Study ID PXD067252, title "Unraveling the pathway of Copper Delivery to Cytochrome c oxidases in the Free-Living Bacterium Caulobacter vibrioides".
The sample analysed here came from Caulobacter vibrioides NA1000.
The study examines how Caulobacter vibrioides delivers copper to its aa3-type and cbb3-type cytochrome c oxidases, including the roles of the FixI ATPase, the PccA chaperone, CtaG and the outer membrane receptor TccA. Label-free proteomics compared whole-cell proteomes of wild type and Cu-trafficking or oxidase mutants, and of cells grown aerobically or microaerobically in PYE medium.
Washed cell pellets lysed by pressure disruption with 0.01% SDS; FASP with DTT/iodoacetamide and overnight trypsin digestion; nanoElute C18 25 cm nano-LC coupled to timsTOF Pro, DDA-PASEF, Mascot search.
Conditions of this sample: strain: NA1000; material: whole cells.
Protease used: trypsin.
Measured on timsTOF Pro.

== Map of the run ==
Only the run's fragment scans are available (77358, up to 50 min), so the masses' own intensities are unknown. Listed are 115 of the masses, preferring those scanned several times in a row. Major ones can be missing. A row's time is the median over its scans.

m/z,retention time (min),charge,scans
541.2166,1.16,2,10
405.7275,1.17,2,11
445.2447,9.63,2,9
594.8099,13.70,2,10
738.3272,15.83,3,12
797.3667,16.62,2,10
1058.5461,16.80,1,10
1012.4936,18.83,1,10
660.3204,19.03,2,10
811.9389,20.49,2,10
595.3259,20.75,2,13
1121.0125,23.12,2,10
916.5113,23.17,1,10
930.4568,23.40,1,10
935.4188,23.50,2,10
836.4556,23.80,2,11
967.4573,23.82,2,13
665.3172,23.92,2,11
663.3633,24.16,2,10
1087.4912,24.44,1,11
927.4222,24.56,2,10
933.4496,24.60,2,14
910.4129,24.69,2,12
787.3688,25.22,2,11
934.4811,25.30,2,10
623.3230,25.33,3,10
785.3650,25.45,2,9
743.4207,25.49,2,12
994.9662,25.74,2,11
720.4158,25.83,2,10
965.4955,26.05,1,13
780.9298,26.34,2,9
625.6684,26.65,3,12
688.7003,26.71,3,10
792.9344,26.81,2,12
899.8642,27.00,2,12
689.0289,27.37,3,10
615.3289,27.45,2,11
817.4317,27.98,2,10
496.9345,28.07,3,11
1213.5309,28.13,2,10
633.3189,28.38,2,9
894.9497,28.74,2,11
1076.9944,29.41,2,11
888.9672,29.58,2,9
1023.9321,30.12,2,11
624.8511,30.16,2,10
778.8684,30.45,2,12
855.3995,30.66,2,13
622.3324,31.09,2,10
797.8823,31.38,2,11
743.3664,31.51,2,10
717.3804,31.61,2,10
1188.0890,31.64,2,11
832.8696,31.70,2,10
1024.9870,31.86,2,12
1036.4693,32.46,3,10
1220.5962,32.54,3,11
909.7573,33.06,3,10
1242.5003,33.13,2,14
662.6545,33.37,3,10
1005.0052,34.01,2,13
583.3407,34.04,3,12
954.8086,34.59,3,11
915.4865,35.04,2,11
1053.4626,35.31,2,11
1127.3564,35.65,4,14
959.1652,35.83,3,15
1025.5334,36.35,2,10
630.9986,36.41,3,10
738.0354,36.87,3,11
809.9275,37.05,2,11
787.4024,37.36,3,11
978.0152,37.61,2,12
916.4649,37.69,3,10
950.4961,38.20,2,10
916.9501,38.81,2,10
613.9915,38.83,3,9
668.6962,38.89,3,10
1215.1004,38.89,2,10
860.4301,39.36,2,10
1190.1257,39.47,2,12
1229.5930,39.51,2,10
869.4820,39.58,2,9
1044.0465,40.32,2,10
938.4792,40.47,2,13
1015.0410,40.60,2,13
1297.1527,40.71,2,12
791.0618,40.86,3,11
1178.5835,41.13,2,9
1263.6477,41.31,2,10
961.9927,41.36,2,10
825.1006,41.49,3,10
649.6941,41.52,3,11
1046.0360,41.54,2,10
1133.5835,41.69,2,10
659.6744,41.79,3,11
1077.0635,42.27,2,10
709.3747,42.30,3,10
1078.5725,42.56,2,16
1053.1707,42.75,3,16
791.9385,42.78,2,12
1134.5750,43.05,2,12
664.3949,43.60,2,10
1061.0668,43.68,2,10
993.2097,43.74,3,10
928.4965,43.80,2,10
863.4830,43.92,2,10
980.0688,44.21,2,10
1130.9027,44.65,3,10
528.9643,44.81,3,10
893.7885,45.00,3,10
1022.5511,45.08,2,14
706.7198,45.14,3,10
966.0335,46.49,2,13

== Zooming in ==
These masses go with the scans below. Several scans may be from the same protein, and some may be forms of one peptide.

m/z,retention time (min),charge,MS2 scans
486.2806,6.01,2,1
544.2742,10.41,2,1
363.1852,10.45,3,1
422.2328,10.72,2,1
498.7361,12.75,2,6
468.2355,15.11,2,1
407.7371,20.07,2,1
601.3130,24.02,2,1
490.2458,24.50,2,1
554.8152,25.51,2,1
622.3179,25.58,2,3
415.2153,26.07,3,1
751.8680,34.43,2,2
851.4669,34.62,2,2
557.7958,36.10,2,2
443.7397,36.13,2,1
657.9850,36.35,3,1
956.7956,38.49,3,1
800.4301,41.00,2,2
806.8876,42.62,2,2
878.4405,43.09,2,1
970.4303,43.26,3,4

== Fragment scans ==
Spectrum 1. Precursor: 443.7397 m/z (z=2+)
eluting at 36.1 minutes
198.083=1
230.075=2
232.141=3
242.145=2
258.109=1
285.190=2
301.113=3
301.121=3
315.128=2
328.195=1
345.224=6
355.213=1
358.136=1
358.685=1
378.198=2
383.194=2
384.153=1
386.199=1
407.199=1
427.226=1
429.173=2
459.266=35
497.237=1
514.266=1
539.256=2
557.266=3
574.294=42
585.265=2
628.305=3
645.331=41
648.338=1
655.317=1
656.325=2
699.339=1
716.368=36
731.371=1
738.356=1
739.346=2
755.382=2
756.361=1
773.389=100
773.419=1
Annotated peaks:
| m/z | ion |
|---|---|
| 232.141 | y(2)+ |
| 345.224 | y(3)+ |
| 459.266 | y(4)+ |
| 574.294 | y(5)+ |
| 645.331 | y(6)+ |
| 716.368 | y(7)+ |
| 358.685 | y(7)++ |
| 773.389 | y(8)+ |
| 328.195 | y(3)-NH3+ |
| 557.266 | y(5)-NH3+ |
| 628.305 | y(6)-NH3+ |
| 699.339 | y(7)-NH3+ |
| 755.382 | y(8)-H2O+ |
| 756.361 | y(8)-NH3+ |
| 230.075 | internal DN |
| 258.109 | internal AAD |
| 301.113 | internal ADN |
| 315.128 | internal GAAD |
Putative IDs:
  LGAADNLGR, confident, 99%
From: Protein GrpE (grpE, B8GXP4)

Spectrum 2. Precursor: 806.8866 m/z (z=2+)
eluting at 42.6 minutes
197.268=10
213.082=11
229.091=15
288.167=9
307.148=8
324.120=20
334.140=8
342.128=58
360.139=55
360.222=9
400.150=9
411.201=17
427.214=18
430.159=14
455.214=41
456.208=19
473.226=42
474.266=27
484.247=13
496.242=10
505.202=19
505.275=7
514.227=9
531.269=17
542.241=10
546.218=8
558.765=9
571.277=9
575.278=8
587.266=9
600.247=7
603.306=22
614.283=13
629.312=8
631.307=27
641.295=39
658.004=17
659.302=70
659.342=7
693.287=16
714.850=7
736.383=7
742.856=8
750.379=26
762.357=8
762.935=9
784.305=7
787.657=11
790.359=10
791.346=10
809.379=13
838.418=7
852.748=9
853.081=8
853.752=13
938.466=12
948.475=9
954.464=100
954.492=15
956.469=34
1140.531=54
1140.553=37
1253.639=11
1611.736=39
Annotated peaks:
| m/z | ion |
|---|---|
| 360.222 | y(3)+ |
| 474.266 | y(4)+ |
| 603.306 | y(5)+ |
| 750.379 | y(6)+ |
| 954.464 | y(8)+ |
| 1140.553 | y(9)+ |
| 1253.639 | y(10)+ |
| 360.139 | b(3)+ |
| 473.226 | b(4)+ |
| 659.302 | b(5)+ |
| 790.359 | y(7)-NH3+ |
| 342.128 | b(3)-H2O+ |
| 455.214 | b(4)-H2O+ |
| 641.295 | b(5)-H2O+ |
| 631.307 | a(5)+ |
| 229.091 | internal NN |
| 334.140 | internal GFE |
| 505.202 | internal FENN |
Putative IDs:
  ETELWFGFENNVK, confident, 99%
From: E1-E2 cation pump ATPase fixI (fixI, A0A0H3C6P0)

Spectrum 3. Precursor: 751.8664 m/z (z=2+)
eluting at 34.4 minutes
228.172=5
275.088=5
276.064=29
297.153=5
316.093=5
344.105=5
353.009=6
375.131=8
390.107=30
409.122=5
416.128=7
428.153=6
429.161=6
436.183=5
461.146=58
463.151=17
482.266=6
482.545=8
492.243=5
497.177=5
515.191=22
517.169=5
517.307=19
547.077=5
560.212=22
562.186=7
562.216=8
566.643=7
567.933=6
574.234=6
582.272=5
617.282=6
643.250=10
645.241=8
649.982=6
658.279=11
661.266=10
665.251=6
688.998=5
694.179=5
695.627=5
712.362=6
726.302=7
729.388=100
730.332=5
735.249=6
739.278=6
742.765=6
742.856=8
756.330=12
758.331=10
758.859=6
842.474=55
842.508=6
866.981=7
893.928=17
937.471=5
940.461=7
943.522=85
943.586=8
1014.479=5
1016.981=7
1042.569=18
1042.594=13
Annotated peaks:
| m/z | ion |
|---|---|
| 517.307 | y(4)+ |
| 729.388 | y(6)+ |
| 842.474 | y(7)+ |
| 943.522 | y(8)+ |
| 1042.594 | y(9)+ |
| 276.064 | b(2)+ |
| 390.107 | b(3)+ |
| 461.146 | b(4)+ |
| 560.212 | b(5)+ |
| 661.266 | b(6)+ |
| 712.362 | y(6)-NH3+ |
| 643.250 | b(6)-H2O+ |
| 756.330 | b(7)-H2O+ |
| 742.856 | precursor-H2O++ |
Putative IDs:
  DC(cam)NAVTLPDTLQR, confident, 99%
From: Tryptophan halogenase superfamily protein (CCNA_01022, A0A0H3C6Y9)

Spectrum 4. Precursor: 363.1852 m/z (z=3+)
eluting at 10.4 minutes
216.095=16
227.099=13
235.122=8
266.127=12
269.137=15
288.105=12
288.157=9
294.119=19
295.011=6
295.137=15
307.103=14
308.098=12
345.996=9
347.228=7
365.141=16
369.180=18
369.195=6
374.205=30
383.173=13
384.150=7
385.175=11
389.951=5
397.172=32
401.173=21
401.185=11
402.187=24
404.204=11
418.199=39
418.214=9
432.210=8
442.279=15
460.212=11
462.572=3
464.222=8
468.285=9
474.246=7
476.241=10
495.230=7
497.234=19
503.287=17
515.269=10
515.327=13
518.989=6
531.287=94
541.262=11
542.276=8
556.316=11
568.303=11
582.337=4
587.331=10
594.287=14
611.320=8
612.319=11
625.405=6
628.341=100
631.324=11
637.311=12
Annotated peaks:
| m/z | ion |
|---|---|
| 418.199 | y(3)+ |
| 531.287 | y(4)+ |
| 628.341 | y(5)+ |
| 266.127 | b(3)+ |
| 460.212 | b(5)+ |
| 401.173 | y(3)-NH3+ |
| 611.320 | y(5)-NH3+ |
| 374.205 | y(6)-H2O++ |
| 432.210 | a(5)+ |
Putative IDs:
  GHAGHPLNER, probable, 90%
From: Ribonuclease H (rnhA, B8H4W7)

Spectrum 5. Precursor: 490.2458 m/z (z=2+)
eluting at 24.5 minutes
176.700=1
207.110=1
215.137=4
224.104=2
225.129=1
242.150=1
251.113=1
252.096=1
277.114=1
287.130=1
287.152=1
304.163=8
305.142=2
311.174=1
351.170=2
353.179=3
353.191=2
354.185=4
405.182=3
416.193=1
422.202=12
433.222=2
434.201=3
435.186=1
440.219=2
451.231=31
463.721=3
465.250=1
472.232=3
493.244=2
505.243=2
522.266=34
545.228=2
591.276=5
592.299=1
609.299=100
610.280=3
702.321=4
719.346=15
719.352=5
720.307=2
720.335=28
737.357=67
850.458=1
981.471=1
Annotated peaks:
| m/z | ion |
|---|---|
| 304.163 | y(2)+ |
| 451.231 | y(3)+ |
| 522.266 | y(4)+ |
| 609.299 | y(5)+ |
| 737.357 | y(6)+ |
| 433.222 | y(3)-H2O+ |
| 434.201 | y(3)-NH3+ |
| 505.243 | y(4)-NH3+ |
| 719.346 | y(6)-H2O+ |
| 720.335 | y(6)-NH3+ |
| 353.179 | b(3)-H2O+ |
| 440.219 | b(4)-H2O+ |
| 215.137 | a(2)+ |
| 242.150 | internal LQ |
| 435.186 | internal SAFE |
Putative IDs:
  ELQSAFER, confident, 99%
From: Protein GrpE (grpE, B8GXP4)

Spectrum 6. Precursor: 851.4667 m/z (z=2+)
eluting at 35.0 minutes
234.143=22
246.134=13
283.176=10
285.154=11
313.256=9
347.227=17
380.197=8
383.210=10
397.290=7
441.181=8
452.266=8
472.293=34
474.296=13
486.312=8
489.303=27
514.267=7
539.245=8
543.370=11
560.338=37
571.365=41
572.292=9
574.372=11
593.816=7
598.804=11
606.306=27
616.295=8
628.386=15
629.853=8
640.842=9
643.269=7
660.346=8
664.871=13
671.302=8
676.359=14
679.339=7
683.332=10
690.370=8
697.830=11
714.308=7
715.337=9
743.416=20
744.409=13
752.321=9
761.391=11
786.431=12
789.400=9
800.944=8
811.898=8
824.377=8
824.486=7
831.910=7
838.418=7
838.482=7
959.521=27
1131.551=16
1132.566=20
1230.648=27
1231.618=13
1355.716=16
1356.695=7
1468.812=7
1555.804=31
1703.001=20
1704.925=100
Annotated peaks:
| m/z | ion |
|---|---|
| 234.143 | y(2)+ |
| 347.227 | y(3)+ |
| 489.303 | y(5)+ |
| 560.338 | y(6)+ |
| 789.400 | y(8)+ |
| 959.521 | y(10)+ |
| 1131.551 | y(12)+ |
| 1230.648 | y(13)+ |
| 472.293 | b(4)+ |
| 571.365 | b(5)+ |
| 628.386 | b(6)+ |
| 743.416 | b(7)+ |
| 1355.716 | b(14)+ |
| 1555.804 | b(16)+ |
| 598.804 | b(12)-NH3++ |
| 313.256 | a(3)+ |
| 543.370 | a(5)+ |
| 285.154 | internal GLN |
Putative IDs:
  KVLMVGDGLNDAAALSK, confident, 99%
From: E1-E2 cation pump ATPase fixI (fixI, A0A0H3C6P0)

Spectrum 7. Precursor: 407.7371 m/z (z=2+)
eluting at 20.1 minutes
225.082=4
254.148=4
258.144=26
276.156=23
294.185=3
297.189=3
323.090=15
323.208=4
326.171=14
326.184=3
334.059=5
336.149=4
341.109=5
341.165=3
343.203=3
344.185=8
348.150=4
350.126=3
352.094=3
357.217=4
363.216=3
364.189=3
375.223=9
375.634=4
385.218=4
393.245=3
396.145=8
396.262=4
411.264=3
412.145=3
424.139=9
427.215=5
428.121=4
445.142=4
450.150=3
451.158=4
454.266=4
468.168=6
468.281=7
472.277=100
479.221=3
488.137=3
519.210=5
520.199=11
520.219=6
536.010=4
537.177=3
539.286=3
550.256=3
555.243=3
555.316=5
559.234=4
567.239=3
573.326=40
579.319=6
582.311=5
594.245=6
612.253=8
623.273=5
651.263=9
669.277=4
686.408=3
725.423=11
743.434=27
Annotated peaks:
| m/z | ion |
|---|---|
| 276.156 | y(2)+ |
| 375.223 | y(3)+ |
| 472.277 | y(4)+ |
| 573.326 | y(5)+ |
| 686.408 | y(6)+ |
| 743.434 | y(7)+ |
| 258.144 | y(2)-H2O+ |
| 357.217 | y(3)-H2O+ |
| 454.266 | y(4)-H2O+ |
| 555.316 | y(5)-H2O+ |
| 725.423 | y(7)-H2O+ |
| 363.216 | y(7)-H2O++ |
| 326.171 | internal PVE |
| 411.264 | internal LTPV |
Putative IDs:
  AGLTPVEK, confident, 99%
From: E1-E2 cation pump ATPase fixI (fixI, A0A0H3C6P0)

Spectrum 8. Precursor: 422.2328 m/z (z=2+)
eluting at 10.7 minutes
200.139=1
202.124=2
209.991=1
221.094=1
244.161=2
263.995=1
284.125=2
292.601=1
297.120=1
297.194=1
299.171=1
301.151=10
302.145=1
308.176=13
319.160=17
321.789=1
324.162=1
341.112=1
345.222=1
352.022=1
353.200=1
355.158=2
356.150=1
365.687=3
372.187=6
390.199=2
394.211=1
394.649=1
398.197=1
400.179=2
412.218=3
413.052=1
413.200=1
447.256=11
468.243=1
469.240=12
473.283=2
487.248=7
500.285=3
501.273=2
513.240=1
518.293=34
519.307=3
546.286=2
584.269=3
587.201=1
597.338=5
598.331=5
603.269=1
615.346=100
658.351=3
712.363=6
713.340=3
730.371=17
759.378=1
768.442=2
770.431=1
Annotated peaks:
| m/z | ion |
|---|---|
| 319.160 | y(3)+ |
| 447.256 | y(4)+ |
| 518.293 | y(5)+ |
| 615.346 | y(6)+ |
| 308.176 | y(6)++ |
| 730.371 | y(7)+ |
| 365.687 | y(7)++ |
| 301.151 | y(3)-H2O+ |
| 500.285 | y(5)-H2O+ |
| 597.338 | y(6)-H2O+ |
| 299.171 | y(6)-H2O++ |
| 712.363 | y(7)-H2O+ |
| 713.340 | y(7)-NH3+ |
| 200.139 | internal AK |
| 284.125 | internal DPA |
| 297.194 | internal PAK |
| 372.187 | internal AKGD |
| 412.218 | internal DPAK |
| 469.240 | internal PAKGD |
Putative IDs:
  IDPAKGDK, confident, 99%
From: Protein GrpE (grpE, B8GXP4)

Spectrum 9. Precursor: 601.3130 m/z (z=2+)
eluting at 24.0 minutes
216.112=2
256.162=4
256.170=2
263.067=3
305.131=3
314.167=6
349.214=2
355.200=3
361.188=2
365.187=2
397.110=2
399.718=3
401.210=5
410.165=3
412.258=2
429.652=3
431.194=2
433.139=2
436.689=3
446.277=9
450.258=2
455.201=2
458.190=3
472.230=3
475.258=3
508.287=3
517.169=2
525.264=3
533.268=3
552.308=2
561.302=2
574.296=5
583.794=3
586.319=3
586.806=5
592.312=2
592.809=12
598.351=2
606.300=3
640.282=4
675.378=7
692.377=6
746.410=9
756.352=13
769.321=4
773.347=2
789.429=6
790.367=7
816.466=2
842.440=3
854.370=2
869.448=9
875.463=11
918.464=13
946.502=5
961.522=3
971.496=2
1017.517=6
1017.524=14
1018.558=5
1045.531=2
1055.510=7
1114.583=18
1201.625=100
Annotated peaks:
| m/z | ion |
|---|---|
| 446.277 | y(3)+ |
| 561.302 | y(4)+ |
| 790.367 | y(6)+ |
| 918.464 | y(7)+ |
| 1017.524 | y(8)+ |
| 1114.583 | y(9)+ |
| 412.258 | b(4)+ |
| 756.352 | b(7)+ |
| 869.448 | b(8)+ |
| 1055.510 | b(9)+ |
| 773.347 | y(6)-NH3+ |
| 508.287 | b(5)-H2O+ |
| 256.162 | a(3)+ |
| 592.312 | precursor-H2O++ |
| 592.809 | precursor-NH3++ |
| 1201.625 | precursor+ |
| 458.190 | internal NDDL |
Putative IDs:
  SPVKNDDLWK, confident, 99%
From: Ribonuclease H (rnhA, B8H4W7)

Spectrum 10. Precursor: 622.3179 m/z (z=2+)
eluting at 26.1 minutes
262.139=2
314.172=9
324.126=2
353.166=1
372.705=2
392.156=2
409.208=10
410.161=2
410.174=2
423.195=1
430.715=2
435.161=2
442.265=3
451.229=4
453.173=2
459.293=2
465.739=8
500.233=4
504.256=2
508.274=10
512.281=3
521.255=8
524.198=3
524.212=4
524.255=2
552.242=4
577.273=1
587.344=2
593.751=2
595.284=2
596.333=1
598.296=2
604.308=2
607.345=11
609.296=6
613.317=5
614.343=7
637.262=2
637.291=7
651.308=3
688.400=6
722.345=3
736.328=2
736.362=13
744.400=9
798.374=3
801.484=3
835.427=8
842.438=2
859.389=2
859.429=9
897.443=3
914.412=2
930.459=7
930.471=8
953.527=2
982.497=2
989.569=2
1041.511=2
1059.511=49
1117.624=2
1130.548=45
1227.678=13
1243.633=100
Annotated peaks:
| m/z | ion |
|---|---|
| 262.139 | y(2)+ |
| 409.208 | y(3)+ |
| 508.274 | y(4)+ |
| 607.345 | y(5)+ |
| 744.400 | y(6)+ |
| 372.705 | y(6)++ |
| 859.429 | y(7)+ |
| 930.471 | y(8)+ |
| 465.739 | y(8)++ |
| 1059.511 | y(9)+ |
| 1130.548 | y(10)+ |
| 314.172 | b(3)+ |
| 500.233 | b(5)+ |
| 637.291 | b(6)+ |
| 736.362 | b(7)+ |
| 835.427 | b(8)+ |
| 982.497 | b(9)+ |
| 1041.511 | y(9)-H2O+ |
| 521.255 | y(9)-H2O++ |
| 609.296 | a(6)+ |
| 613.317 | precursor-H2O++ |
| 1243.633 | precursor+ |
| 423.195 | internal ADHV |
| 451.229 | internal DHVV |
| 453.173 | internal EADH |
Putative IDs:
  LAEADHVVFDK, confident, 99%
From: E1-E2 cation pump ATPase fixI (fixI, A0A0H3C6P0)

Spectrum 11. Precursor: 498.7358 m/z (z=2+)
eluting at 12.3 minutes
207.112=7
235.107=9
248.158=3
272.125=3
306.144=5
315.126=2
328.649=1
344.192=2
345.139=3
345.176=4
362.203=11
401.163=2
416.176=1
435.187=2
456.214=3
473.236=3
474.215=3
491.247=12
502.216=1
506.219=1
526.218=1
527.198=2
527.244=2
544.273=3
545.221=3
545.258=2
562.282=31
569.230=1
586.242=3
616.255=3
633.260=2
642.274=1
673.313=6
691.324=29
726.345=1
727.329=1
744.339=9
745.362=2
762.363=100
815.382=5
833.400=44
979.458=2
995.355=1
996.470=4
Annotated peaks:
| m/z | ion |
|---|---|
| 248.158 | y(2)+ |
| 362.203 | y(3)+ |
| 491.247 | y(4)+ |
| 562.282 | y(5)+ |
| 691.324 | y(6)+ |
| 762.363 | y(7)+ |
| 833.400 | y(8)+ |
| 235.107 | b(2)+ |
| 306.144 | b(3)+ |
| 435.187 | b(4)+ |
| 506.219 | b(5)+ |
| 344.192 | y(3)-H2O+ |
| 345.176 | y(3)-NH3+ |
| 473.236 | y(4)-H2O+ |
| 474.215 | y(4)-NH3+ |
| 544.273 | y(5)-H2O+ |
| 545.258 | y(5)-NH3+ |
| 673.313 | y(6)-H2O+ |
| 815.382 | y(8)-H2O+ |
| 207.112 | a(2)+ |
| 272.125 | internal AAE |
| 315.126 | internal AEN |
| 345.139 | internal ENT |
| 401.163 | internal AEAE |
| 416.176 | internal AENT |
Putative IDs:
  YAAEAENTK, confident, 99%
From: Protein GrpE (grpE, B8GXP4)

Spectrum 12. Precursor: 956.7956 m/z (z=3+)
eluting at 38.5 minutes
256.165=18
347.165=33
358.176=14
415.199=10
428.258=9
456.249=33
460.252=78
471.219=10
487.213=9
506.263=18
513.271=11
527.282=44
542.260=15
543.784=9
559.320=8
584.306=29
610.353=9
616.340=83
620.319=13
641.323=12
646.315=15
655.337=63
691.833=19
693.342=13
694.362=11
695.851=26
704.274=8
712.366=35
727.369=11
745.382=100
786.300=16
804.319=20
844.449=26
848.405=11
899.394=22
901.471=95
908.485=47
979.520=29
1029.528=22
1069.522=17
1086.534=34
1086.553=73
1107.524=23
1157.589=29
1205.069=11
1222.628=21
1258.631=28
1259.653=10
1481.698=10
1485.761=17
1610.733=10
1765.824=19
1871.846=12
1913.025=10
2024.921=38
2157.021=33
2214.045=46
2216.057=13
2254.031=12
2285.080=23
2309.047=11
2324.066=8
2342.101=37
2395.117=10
Annotated peaks:
| m/z | ion |
|---|---|
| 347.165 | y(3)+ |
| 460.252 | y(4)+ |
| 559.320 | y(5)+ |
| 616.340 | y(6)+ |
| 745.382 | y(7)+ |
| 844.449 | y(8)+ |
| 901.471 | y(9)+ |
| 1029.528 | y(10)+ |
| 1086.553 | y(11)+ |
| 543.784 | y(11)++ |
| 1157.589 | y(12)+ |
| 1258.631 | y(13)+ |
| 2157.021 | y(21)+ |
| 2214.045 | y(22)+ |
| 1107.524 | y(22)++ |
| 2285.080 | y(23)+ |
| 2342.101 | y(24)+ |
| 256.165 | b(3)+ |
| 456.249 | b(5)+ |
| 527.282 | b(6)+ |
| 584.306 | b(7)+ |
| 655.337 | b(8)+ |
| 712.366 | b(9)+ |
| 908.485 | b(11)+ |
| 979.520 | b(12)+ |
| 1481.698 | b(16)+ |
| 1610.733 | b(17)+ |
| 2024.921 | b(22)+ |
| 727.369 | y(7)-H2O+ |
| 506.263 | y(10)-H2O++ |
| 1069.522 | y(11)-NH3+ |
| 1871.846 | y(18)-H2O+ |
| 2324.066 | y(24)-H2O+ |
| 2395.117 | y(25)-H2O+ |
| 1765.824 | b(19)-NH3+ |
Putative IDs:
  ALAAEAGAGPVAQDC(cam)VETAGQGVEGVIDGR, confident, 99%
From: E1-E2 cation pump ATPase fixI (fixI, A0A0H3C6P0)

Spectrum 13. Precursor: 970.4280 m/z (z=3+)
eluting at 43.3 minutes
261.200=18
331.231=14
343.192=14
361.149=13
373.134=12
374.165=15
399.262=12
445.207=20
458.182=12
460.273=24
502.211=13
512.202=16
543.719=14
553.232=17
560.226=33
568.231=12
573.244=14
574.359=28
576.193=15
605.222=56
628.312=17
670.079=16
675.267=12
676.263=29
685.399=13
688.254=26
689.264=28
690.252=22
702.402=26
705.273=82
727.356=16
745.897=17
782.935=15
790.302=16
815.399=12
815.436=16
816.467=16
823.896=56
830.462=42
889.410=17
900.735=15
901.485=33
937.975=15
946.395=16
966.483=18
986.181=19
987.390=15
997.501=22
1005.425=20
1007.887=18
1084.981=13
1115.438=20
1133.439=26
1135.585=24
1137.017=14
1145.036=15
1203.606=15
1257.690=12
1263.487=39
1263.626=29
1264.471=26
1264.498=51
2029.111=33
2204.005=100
Annotated peaks:
| m/z | ion |
|---|---|
| 331.231 | y(3)+ |
| 460.273 | y(4)+ |
| 702.402 | y(6)+ |
| 830.462 | y(7)+ |
| 901.485 | y(8)+ |
| 823.896 | y(15)++ |
| 889.410 | y(16)++ |
| 2204.005 | y(20)+ |
| 605.222 | b(5)+ |
| 1263.487 | b(11)+ |
| 343.192 | y(6)-NH3++ |
| 628.312 | y(12)-H2O++ |
| 815.399 | y(15)-NH3++ |
| 688.254 | b(6)-H2O+ |
| 1115.438 | b(10)-NH3+ |
| 373.134 | internal DEQ |
| 445.207 | internal PFEA |
| 1264.498 | b(11)+ 13C |
Putative IDs:
  MTDEQTPAEEMPFEADDAAQEIEALK, probable, 90%
From: Protein GrpE (grpE, B8GXP4)

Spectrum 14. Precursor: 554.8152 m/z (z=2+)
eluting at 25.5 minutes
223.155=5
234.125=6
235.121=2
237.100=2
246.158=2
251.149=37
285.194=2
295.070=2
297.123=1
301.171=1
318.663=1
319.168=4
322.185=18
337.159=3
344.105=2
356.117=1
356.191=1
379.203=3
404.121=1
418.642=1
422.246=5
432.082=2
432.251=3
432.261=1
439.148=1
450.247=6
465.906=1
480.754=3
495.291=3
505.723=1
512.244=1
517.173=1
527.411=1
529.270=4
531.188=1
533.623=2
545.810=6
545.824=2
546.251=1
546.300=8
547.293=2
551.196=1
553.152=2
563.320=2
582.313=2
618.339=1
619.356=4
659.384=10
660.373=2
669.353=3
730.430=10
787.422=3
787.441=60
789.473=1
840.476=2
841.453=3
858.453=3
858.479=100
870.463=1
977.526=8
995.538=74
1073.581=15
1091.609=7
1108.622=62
Annotated peaks:
| m/z | ion |
|---|---|
| 319.168 | y(3)+ |
| 432.261 | y(4)+ |
| 546.300 | y(5)+ |
| 659.384 | y(6)+ |
| 730.430 | y(7)+ |
| 787.441 | y(8)+ |
| 858.479 | y(9)+ |
| 995.538 | y(10)+ |
| 251.149 | b(2)+ |
| 322.185 | b(3)+ |
| 379.203 | b(4)+ |
| 450.247 | b(5)+ |
| 563.320 | b(6)+ |
| 529.270 | y(5)-NH3+ |
| 840.476 | y(9)-H2O+ |
| 841.453 | y(9)-NH3+ |
| 977.526 | y(10)-H2O+ |
| 223.155 | a(2)+ |
| 545.810 | precursor-H2O++ |
| 1108.622 | precursor+ |
| 337.159 | internal HAGA |
| 356.191 | internal GALN |
Putative IDs:
  LHAGALNLSGR, confident, 99%
From: E1-E2 cation pump ATPase fixI (fixI, A0A0H3C6P0)

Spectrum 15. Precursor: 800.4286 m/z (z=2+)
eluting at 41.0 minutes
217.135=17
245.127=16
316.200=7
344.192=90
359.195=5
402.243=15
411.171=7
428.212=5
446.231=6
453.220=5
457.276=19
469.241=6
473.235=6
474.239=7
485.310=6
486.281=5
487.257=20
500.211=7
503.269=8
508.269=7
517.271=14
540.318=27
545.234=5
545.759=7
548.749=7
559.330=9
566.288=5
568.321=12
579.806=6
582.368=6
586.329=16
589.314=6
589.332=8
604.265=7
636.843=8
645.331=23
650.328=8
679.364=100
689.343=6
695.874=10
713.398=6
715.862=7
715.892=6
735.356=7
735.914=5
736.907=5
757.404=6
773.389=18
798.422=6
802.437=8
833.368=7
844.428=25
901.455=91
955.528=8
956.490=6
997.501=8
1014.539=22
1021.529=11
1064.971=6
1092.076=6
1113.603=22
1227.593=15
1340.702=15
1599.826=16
Annotated peaks:
| m/z | ion |
|---|---|
| 402.243 | y(4)+ |
| 517.271 | y(5)+ |
| 645.331 | y(6)+ |
| 773.389 | y(7)+ |
| 844.428 | y(8)+ |
| 901.455 | y(9)+ |
| 1014.539 | y(10)+ |
| 1113.603 | y(11)+ |
| 679.364 | y(13)++ |
| 735.914 | y(14)++ |
| 487.257 | b(4)+ |
| 586.329 | b(5)+ |
| 955.528 | b(9)+ |
| 997.501 | y(10)-NH3+ |
| 1340.702 | y(13)-NH3+ |
| 469.241 | b(4)-H2O+ |
| 568.321 | b(5)-H2O+ |
| 217.135 | internal PF-CO |
| 245.127 | internal PF |
Putative IDs:
  EIPFVLGAQQDGLGR, confident, 99%
From: Uncharacterized protein (CCNA_03308, A0A0H3CC07)

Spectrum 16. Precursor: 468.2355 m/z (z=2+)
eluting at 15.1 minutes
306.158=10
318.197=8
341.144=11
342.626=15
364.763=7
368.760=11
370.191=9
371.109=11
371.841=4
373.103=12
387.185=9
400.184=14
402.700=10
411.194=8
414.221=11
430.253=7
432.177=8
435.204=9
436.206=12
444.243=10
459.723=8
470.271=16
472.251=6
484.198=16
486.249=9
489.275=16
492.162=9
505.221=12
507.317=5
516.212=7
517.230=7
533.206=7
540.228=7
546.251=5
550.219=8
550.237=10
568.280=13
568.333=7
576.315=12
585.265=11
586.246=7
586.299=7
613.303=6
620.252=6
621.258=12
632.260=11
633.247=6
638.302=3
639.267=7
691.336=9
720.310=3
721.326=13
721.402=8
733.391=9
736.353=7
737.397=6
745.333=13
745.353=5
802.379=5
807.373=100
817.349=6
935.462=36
Annotated peaks:
| m/z | ion |
|---|---|
| 306.158 | y(2)+ |
| 435.204 | y(3)+ |
| 550.237 | y(4)+ |
| 621.258 | y(5)+ |
| 807.373 | y(7)+ |
| 533.206 | y(4)-NH3+ |
| 459.723 | precursor-NH3++ |
| 935.462 | precursor+ |
Putative IDs:
  KSVADEMR, confident, 99%
From: Uncharacterized protein (CCNA_03308, A0A0H3CC07)

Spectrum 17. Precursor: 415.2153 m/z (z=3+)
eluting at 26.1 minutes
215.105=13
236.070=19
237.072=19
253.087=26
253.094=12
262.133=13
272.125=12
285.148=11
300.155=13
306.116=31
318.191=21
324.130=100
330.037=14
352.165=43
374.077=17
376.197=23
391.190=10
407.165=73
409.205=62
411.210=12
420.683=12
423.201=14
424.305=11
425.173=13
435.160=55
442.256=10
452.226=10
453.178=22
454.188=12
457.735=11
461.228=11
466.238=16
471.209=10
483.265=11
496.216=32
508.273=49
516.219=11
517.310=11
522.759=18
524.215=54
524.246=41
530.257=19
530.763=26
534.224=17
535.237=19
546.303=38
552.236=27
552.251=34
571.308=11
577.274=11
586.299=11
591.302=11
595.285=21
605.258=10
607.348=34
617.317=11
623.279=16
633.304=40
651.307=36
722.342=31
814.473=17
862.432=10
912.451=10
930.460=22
Same neutral mass as scan 10, at another charge and at about the same time. Shared peaks include that scan's y(3)+, y(4)+ and y(8)+.
Annotated peaks:
| m/z | ion |
|---|---|
| 409.205 | y(3)+ |
| 508.273 | y(4)+ |
| 930.460 | y(8)+ |
| 530.257 | y(9)++ |
| 391.190 | y(3)-H2O+ |
| 912.451 | y(8)-H2O+ |
Putative IDs:
  LAEADHVVFDK, probable, 90%
From: E1-E2 cation pump ATPase fixI (fixI, A0A0H3C6P0)

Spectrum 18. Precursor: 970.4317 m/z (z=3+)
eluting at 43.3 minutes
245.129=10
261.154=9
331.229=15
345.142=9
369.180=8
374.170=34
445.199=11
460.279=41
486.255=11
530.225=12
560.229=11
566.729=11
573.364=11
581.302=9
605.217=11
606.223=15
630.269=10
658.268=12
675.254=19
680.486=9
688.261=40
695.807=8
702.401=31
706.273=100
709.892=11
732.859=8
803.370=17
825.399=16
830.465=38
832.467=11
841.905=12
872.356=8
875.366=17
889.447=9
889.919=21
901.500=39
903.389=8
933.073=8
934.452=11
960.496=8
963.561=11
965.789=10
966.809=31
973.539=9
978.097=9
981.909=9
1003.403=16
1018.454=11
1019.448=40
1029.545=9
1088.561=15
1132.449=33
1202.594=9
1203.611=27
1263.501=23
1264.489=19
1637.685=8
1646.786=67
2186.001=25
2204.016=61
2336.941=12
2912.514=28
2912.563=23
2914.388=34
Same precursor as scan 13 and at about the same time. The peaks in common include that scan's b(5)+, b(11)+, y(3)+, y(4)+, y(6)+, y(7)+, y(8)+ and y(20)+.
Annotated peaks:
| m/z | ion |
|---|---|
| 331.229 | y(3)+ |
| 460.279 | y(4)+ |
| 573.364 | y(5)+ |
| 702.401 | y(6)+ |
| 830.465 | y(7)+ |
| 901.500 | y(8)+ |
| 1202.594 | y(11)+ |
| 1646.786 | y(15)+ |
| 1018.454 | y(18)++ |
| 2204.016 | y(20)+ |
| 605.217 | b(5)+ |
| 706.273 | b(6)+ |
| 1003.403 | b(9)+ |
| 1132.449 | b(10)+ |
| 1263.501 | b(11)+ |
| 2336.941 | b(21)+ |
| 2186.001 | y(20)-H2O+ |
| 688.261 | b(6)-H2O+ |
| 245.129 | internal PF |
| 374.170 | internal PFE |
Putative IDs:
  MTDEQTPAEEMPFEADDAAQEIEALK, confident, 99%
From: Protein GrpE (grpE, B8GXP4)

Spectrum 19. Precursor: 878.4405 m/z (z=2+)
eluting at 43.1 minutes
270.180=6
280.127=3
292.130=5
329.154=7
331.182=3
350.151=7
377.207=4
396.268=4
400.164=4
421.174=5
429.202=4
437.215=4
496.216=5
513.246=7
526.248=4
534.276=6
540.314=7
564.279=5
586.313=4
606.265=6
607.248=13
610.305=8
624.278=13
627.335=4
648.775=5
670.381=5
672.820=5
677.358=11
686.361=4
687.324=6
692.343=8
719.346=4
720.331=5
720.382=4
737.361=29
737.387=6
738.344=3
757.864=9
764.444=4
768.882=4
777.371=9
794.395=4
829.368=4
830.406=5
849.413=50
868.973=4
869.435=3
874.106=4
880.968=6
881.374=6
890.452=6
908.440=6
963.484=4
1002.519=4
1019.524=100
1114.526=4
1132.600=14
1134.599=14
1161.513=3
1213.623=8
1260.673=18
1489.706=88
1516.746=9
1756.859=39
Annotated peaks:
| m/z | ion |
|---|---|
| 534.276 | y(4)+ |
| 849.413 | y(7)+ |
| 1019.524 | y(9)+ |
| 1132.600 | y(10)+ |
| 1260.673 | y(11)+ |
| 496.216 | b(4)+ |
| 624.278 | b(5)+ |
| 737.361 | b(6)+ |
| 794.395 | b(7)+ |
| 686.361 | y(12)-NH3++ |
| 350.151 | b(3)-H2O+ |
| 606.265 | b(5)-H2O+ |
| 607.248 | b(5)-NH3+ |
| 719.346 | b(6)-H2O+ |
| 720.331 | b(6)-NH3+ |
| 777.371 | b(7)-NH3+ |
| 890.452 | b(8)-NH3+ |
| 869.435 | precursor-H2O++ |
| 292.130 | internal YQ |
Putative IDs:
  GFYQQLGLSDIEVMR, probable, 90%
From: Tryptophan halogenase superfamily protein (CCNA_01022, A0A0H3C6Y9)

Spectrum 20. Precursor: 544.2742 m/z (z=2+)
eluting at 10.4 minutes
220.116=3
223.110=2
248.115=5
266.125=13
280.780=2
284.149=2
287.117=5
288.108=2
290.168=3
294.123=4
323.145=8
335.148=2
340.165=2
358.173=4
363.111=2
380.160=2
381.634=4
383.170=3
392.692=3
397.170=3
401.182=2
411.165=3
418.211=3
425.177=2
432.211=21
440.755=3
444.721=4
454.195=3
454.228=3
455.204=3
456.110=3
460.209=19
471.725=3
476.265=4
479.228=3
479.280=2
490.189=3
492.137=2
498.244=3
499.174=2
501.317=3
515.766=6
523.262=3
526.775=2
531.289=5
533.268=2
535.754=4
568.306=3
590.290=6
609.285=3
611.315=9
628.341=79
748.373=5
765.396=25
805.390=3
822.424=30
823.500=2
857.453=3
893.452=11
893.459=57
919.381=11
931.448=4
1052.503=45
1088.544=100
The same neutral mass as scan 4, in a different charge state and at about the same time. The peaks in common include scan 4's b(3)+, b(5)+, y(4)+ and y(5)+.
Annotated peaks:
| m/z | ion |
|---|---|
| 418.211 | y(3)+ |
| 531.289 | y(4)+ |
| 628.341 | y(5)+ |
| 765.396 | y(6)+ |
| 822.424 | y(7)+ |
| 893.459 | y(8)+ |
| 515.766 | y(9)++ |
| 266.125 | b(3)+ |
| 323.145 | b(4)+ |
| 460.209 | b(5)+ |
| 392.692 | b(8)++ |
| 401.182 | y(3)-NH3+ |
| 611.315 | y(5)-NH3+ |
| 748.373 | y(6)-NH3+ |
| 805.390 | y(7)-NH3+ |
| 248.115 | b(3)-H2O+ |
| 432.211 | a(5)+ |
| 535.754 | precursor-NH3++ |
| 454.228 | internal PLNE |
Putative IDs:
  GHAGHPLNER, confident, 99%
From: Ribonuclease H (rnhA, B8H4W7)

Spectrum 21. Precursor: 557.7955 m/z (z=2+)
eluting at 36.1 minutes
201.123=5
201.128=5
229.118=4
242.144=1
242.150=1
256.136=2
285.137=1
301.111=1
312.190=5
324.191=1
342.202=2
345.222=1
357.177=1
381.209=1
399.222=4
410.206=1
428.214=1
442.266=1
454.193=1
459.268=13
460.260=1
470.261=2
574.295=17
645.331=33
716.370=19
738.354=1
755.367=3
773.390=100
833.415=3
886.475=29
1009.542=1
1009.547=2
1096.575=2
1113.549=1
Against scan 1, this peptide measures about 228.11 Da heavier. The peaks in common include that scan's y(3)+, y(4)+, y(5)+, y(6)+, y(7)+ and y(8)+.
Annotated peaks:
| m/z | ion |
|---|---|
| 345.222 | y(3)+ |
| 459.268 | y(4)+ |
| 574.295 | y(5)+ |
| 645.331 | y(6)+ |
| 716.370 | y(7)+ |
| 773.390 | y(8)+ |
| 886.475 | y(9)+ |
| 229.118 | b(2)+ |
| 342.202 | b(3)+ |
| 399.222 | b(4)+ |
| 470.261 | b(5)+ |
| 324.191 | b(3)-H2O+ |
| 381.209 | b(4)-H2O+ |
| 201.123 | a(2)+ |
| 442.266 | a(5)+ |
| 242.150 | internal LGA |
Putative IDs:
  DLLGAADNLGR, confident, 99%
From: Protein GrpE (grpE, B8GXP4)

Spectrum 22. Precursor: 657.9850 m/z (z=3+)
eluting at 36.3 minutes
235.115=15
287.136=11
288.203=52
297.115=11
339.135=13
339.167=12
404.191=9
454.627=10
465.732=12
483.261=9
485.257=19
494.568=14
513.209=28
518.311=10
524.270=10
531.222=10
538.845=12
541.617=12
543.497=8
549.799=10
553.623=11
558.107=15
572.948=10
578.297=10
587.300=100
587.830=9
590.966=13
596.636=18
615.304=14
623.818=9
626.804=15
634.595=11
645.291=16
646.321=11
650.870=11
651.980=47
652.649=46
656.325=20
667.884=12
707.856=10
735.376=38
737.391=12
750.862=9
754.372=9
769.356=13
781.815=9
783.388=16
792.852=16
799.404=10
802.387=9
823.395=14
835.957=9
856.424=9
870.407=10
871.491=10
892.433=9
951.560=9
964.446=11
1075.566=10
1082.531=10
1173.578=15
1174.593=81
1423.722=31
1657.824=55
Annotated peaks:
| m/z | ion |
|---|---|
| 288.203 | y(2)+ |
| 735.376 | y(6)+ |
| 1173.578 | y(10)+ |
| 1423.722 | y(12)+ |
| 1657.824 | y(14)+ |
| 531.222 | b(5)-H2O+ |
| 645.291 | b(6)-NH3+ |
| 287.136 | a(3)+ |
| 651.980 | precursor-H2O+++ |
Putative IDs:
  EGQSFIHPFGHFGQDLR, probable, 90%
From: Tryptophan halogenase superfamily protein (CCNA_01022, A0A0H3C6Y9)

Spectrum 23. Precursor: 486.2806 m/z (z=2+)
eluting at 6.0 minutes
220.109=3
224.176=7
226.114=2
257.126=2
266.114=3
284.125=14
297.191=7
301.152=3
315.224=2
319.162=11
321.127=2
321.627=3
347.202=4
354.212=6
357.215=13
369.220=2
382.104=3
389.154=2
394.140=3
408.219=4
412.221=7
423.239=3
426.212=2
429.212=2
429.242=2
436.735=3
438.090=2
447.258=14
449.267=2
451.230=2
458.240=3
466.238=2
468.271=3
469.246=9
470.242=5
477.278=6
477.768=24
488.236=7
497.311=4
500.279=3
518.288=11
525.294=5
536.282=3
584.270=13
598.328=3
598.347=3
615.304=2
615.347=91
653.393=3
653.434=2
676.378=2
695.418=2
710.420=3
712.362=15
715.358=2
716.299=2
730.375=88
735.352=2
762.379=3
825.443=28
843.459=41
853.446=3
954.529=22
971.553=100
Compared with scan 8, the neutral mass is about 128.10 Da heavier. Recurring here: scan 8's y(3)+, y(4)+, y(5)+, y(6)+ and y(7)+.
Annotated peaks:
| m/z | ion |
|---|---|
| 319.162 | y(3)+ |
| 447.258 | y(4)+ |
| 518.288 | y(5)+ |
| 615.347 | y(6)+ |
| 730.375 | y(7)+ |
| 843.459 | y(8)+ |
| 357.215 | b(3)+ |
| 525.294 | b(5)+ |
| 653.393 | b(6)+ |
| 710.420 | b(7)+ |
| 825.443 | b(8)+ |
| 301.152 | y(3)-H2O+ |
| 429.242 | y(4)-H2O+ |
| 500.279 | y(5)-H2O+ |
| 598.328 | y(6)-NH3+ |
| 712.362 | y(7)-H2O+ |
| 224.176 | b(2)-H2O+ |
| 347.202 | b(7)-NH3++ |
| 497.311 | a(5)+ |
| 477.278 | precursor-H2O++ |
| 477.768 | precursor-NH3++ |
| 971.553 | precursor+ |
| 284.125 | internal DPA |
| 297.191 | internal PAK |
| 354.212 | internal PAKG |
| 412.221 | internal DPAK |
Putative IDs:
  KIDPAKGDK, confident, 99%
From: Protein GrpE (grpE, B8GXP4)

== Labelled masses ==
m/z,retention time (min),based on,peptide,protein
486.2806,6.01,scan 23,KIDPAKGDK,grpE
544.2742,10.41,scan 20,GHAGHPLNER,rnhA
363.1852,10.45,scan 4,GHAGHPLNER,rnhA
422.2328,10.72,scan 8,IDPAKGDK,grpE
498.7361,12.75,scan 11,YAAEAENTK,grpE
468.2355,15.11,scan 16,KSVADEMR,Uncharacterized protein (A0A0H3CC07)
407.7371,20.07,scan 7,AGLTPVEK,fixI
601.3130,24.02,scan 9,SPVKNDDLWK,rnhA
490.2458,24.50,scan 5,ELQSAFER,grpE
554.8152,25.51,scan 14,LHAGALNLSGR,fixI
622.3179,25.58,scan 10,LAEADHVVFDK,fixI
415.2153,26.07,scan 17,LAEADHVVFDK,fixI
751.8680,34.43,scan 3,DC(cam)NAVTLPDTLQR,Tryptophan halogenase superfamily protein (A0A0H3C6Y9)
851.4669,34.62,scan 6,KVLMVGDGLNDAAALSK,fixI
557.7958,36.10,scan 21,DLLGAADNLGR,grpE
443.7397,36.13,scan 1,LGAADNLGR,grpE
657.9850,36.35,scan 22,EGQSFIHPFGHFGQDLR,Tryptophan halogenase superfamily protein (A0A0H3C6Y9)
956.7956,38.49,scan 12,ALAAEAGAGPVAQDC(cam)VETAGQGVEGVIDGR,fixI
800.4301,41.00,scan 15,EIPFVLGAQQDGLGR,Uncharacterized protein (A0A0H3CC07)
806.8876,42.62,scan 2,ETELWFGFENNVK,fixI
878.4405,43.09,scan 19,GFYQQLGLSDIEVMR,Tryptophan halogenase superfamily protein (A0A0H3C6Y9)
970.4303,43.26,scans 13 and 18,MTDEQTPAEEMPFEADDAAQEIEALK,grpE

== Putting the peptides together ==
- Scans 1, 5, 8, 11, 13, 18, 21 and 23: 7 peptides of Protein GrpE (grpE, B8GXP4). These scans cover residues 1-26, 39-47, 68-78, 105-112 and 117-125 of its 208 residues.
- Scans 2, 6, 7, 10, 12, 14 and 17: 6 peptides of E1-E2 cation pump ATPase fixI (fixI, A0A0H3C6P0). These scans cover residues 309-319, 433-443, 479-508, 527-539, 591-598 and 611-627 of its 724 residues.
- Scans 3, 19 and 22: 3 peptides of Tryptophan halogenase superfamily protein (CCNA_01022, A0A0H3C6Y9). These scans cover residues 59-73, 91-107 and 407-419 of its 510 residues.
- Scans 4, 9 and 20: 2 peptides of Ribonuclease H (rnhA, B8H4W7). These scans cover residues 96-105 and 123-132 of its 149 residues.
- Scans 15 and 16: 2 peptides of Uncharacterized protein (CCNA_03308, A0A0H3CC07). These scans cover residues 212-226 and 229-236 of its 259 residues.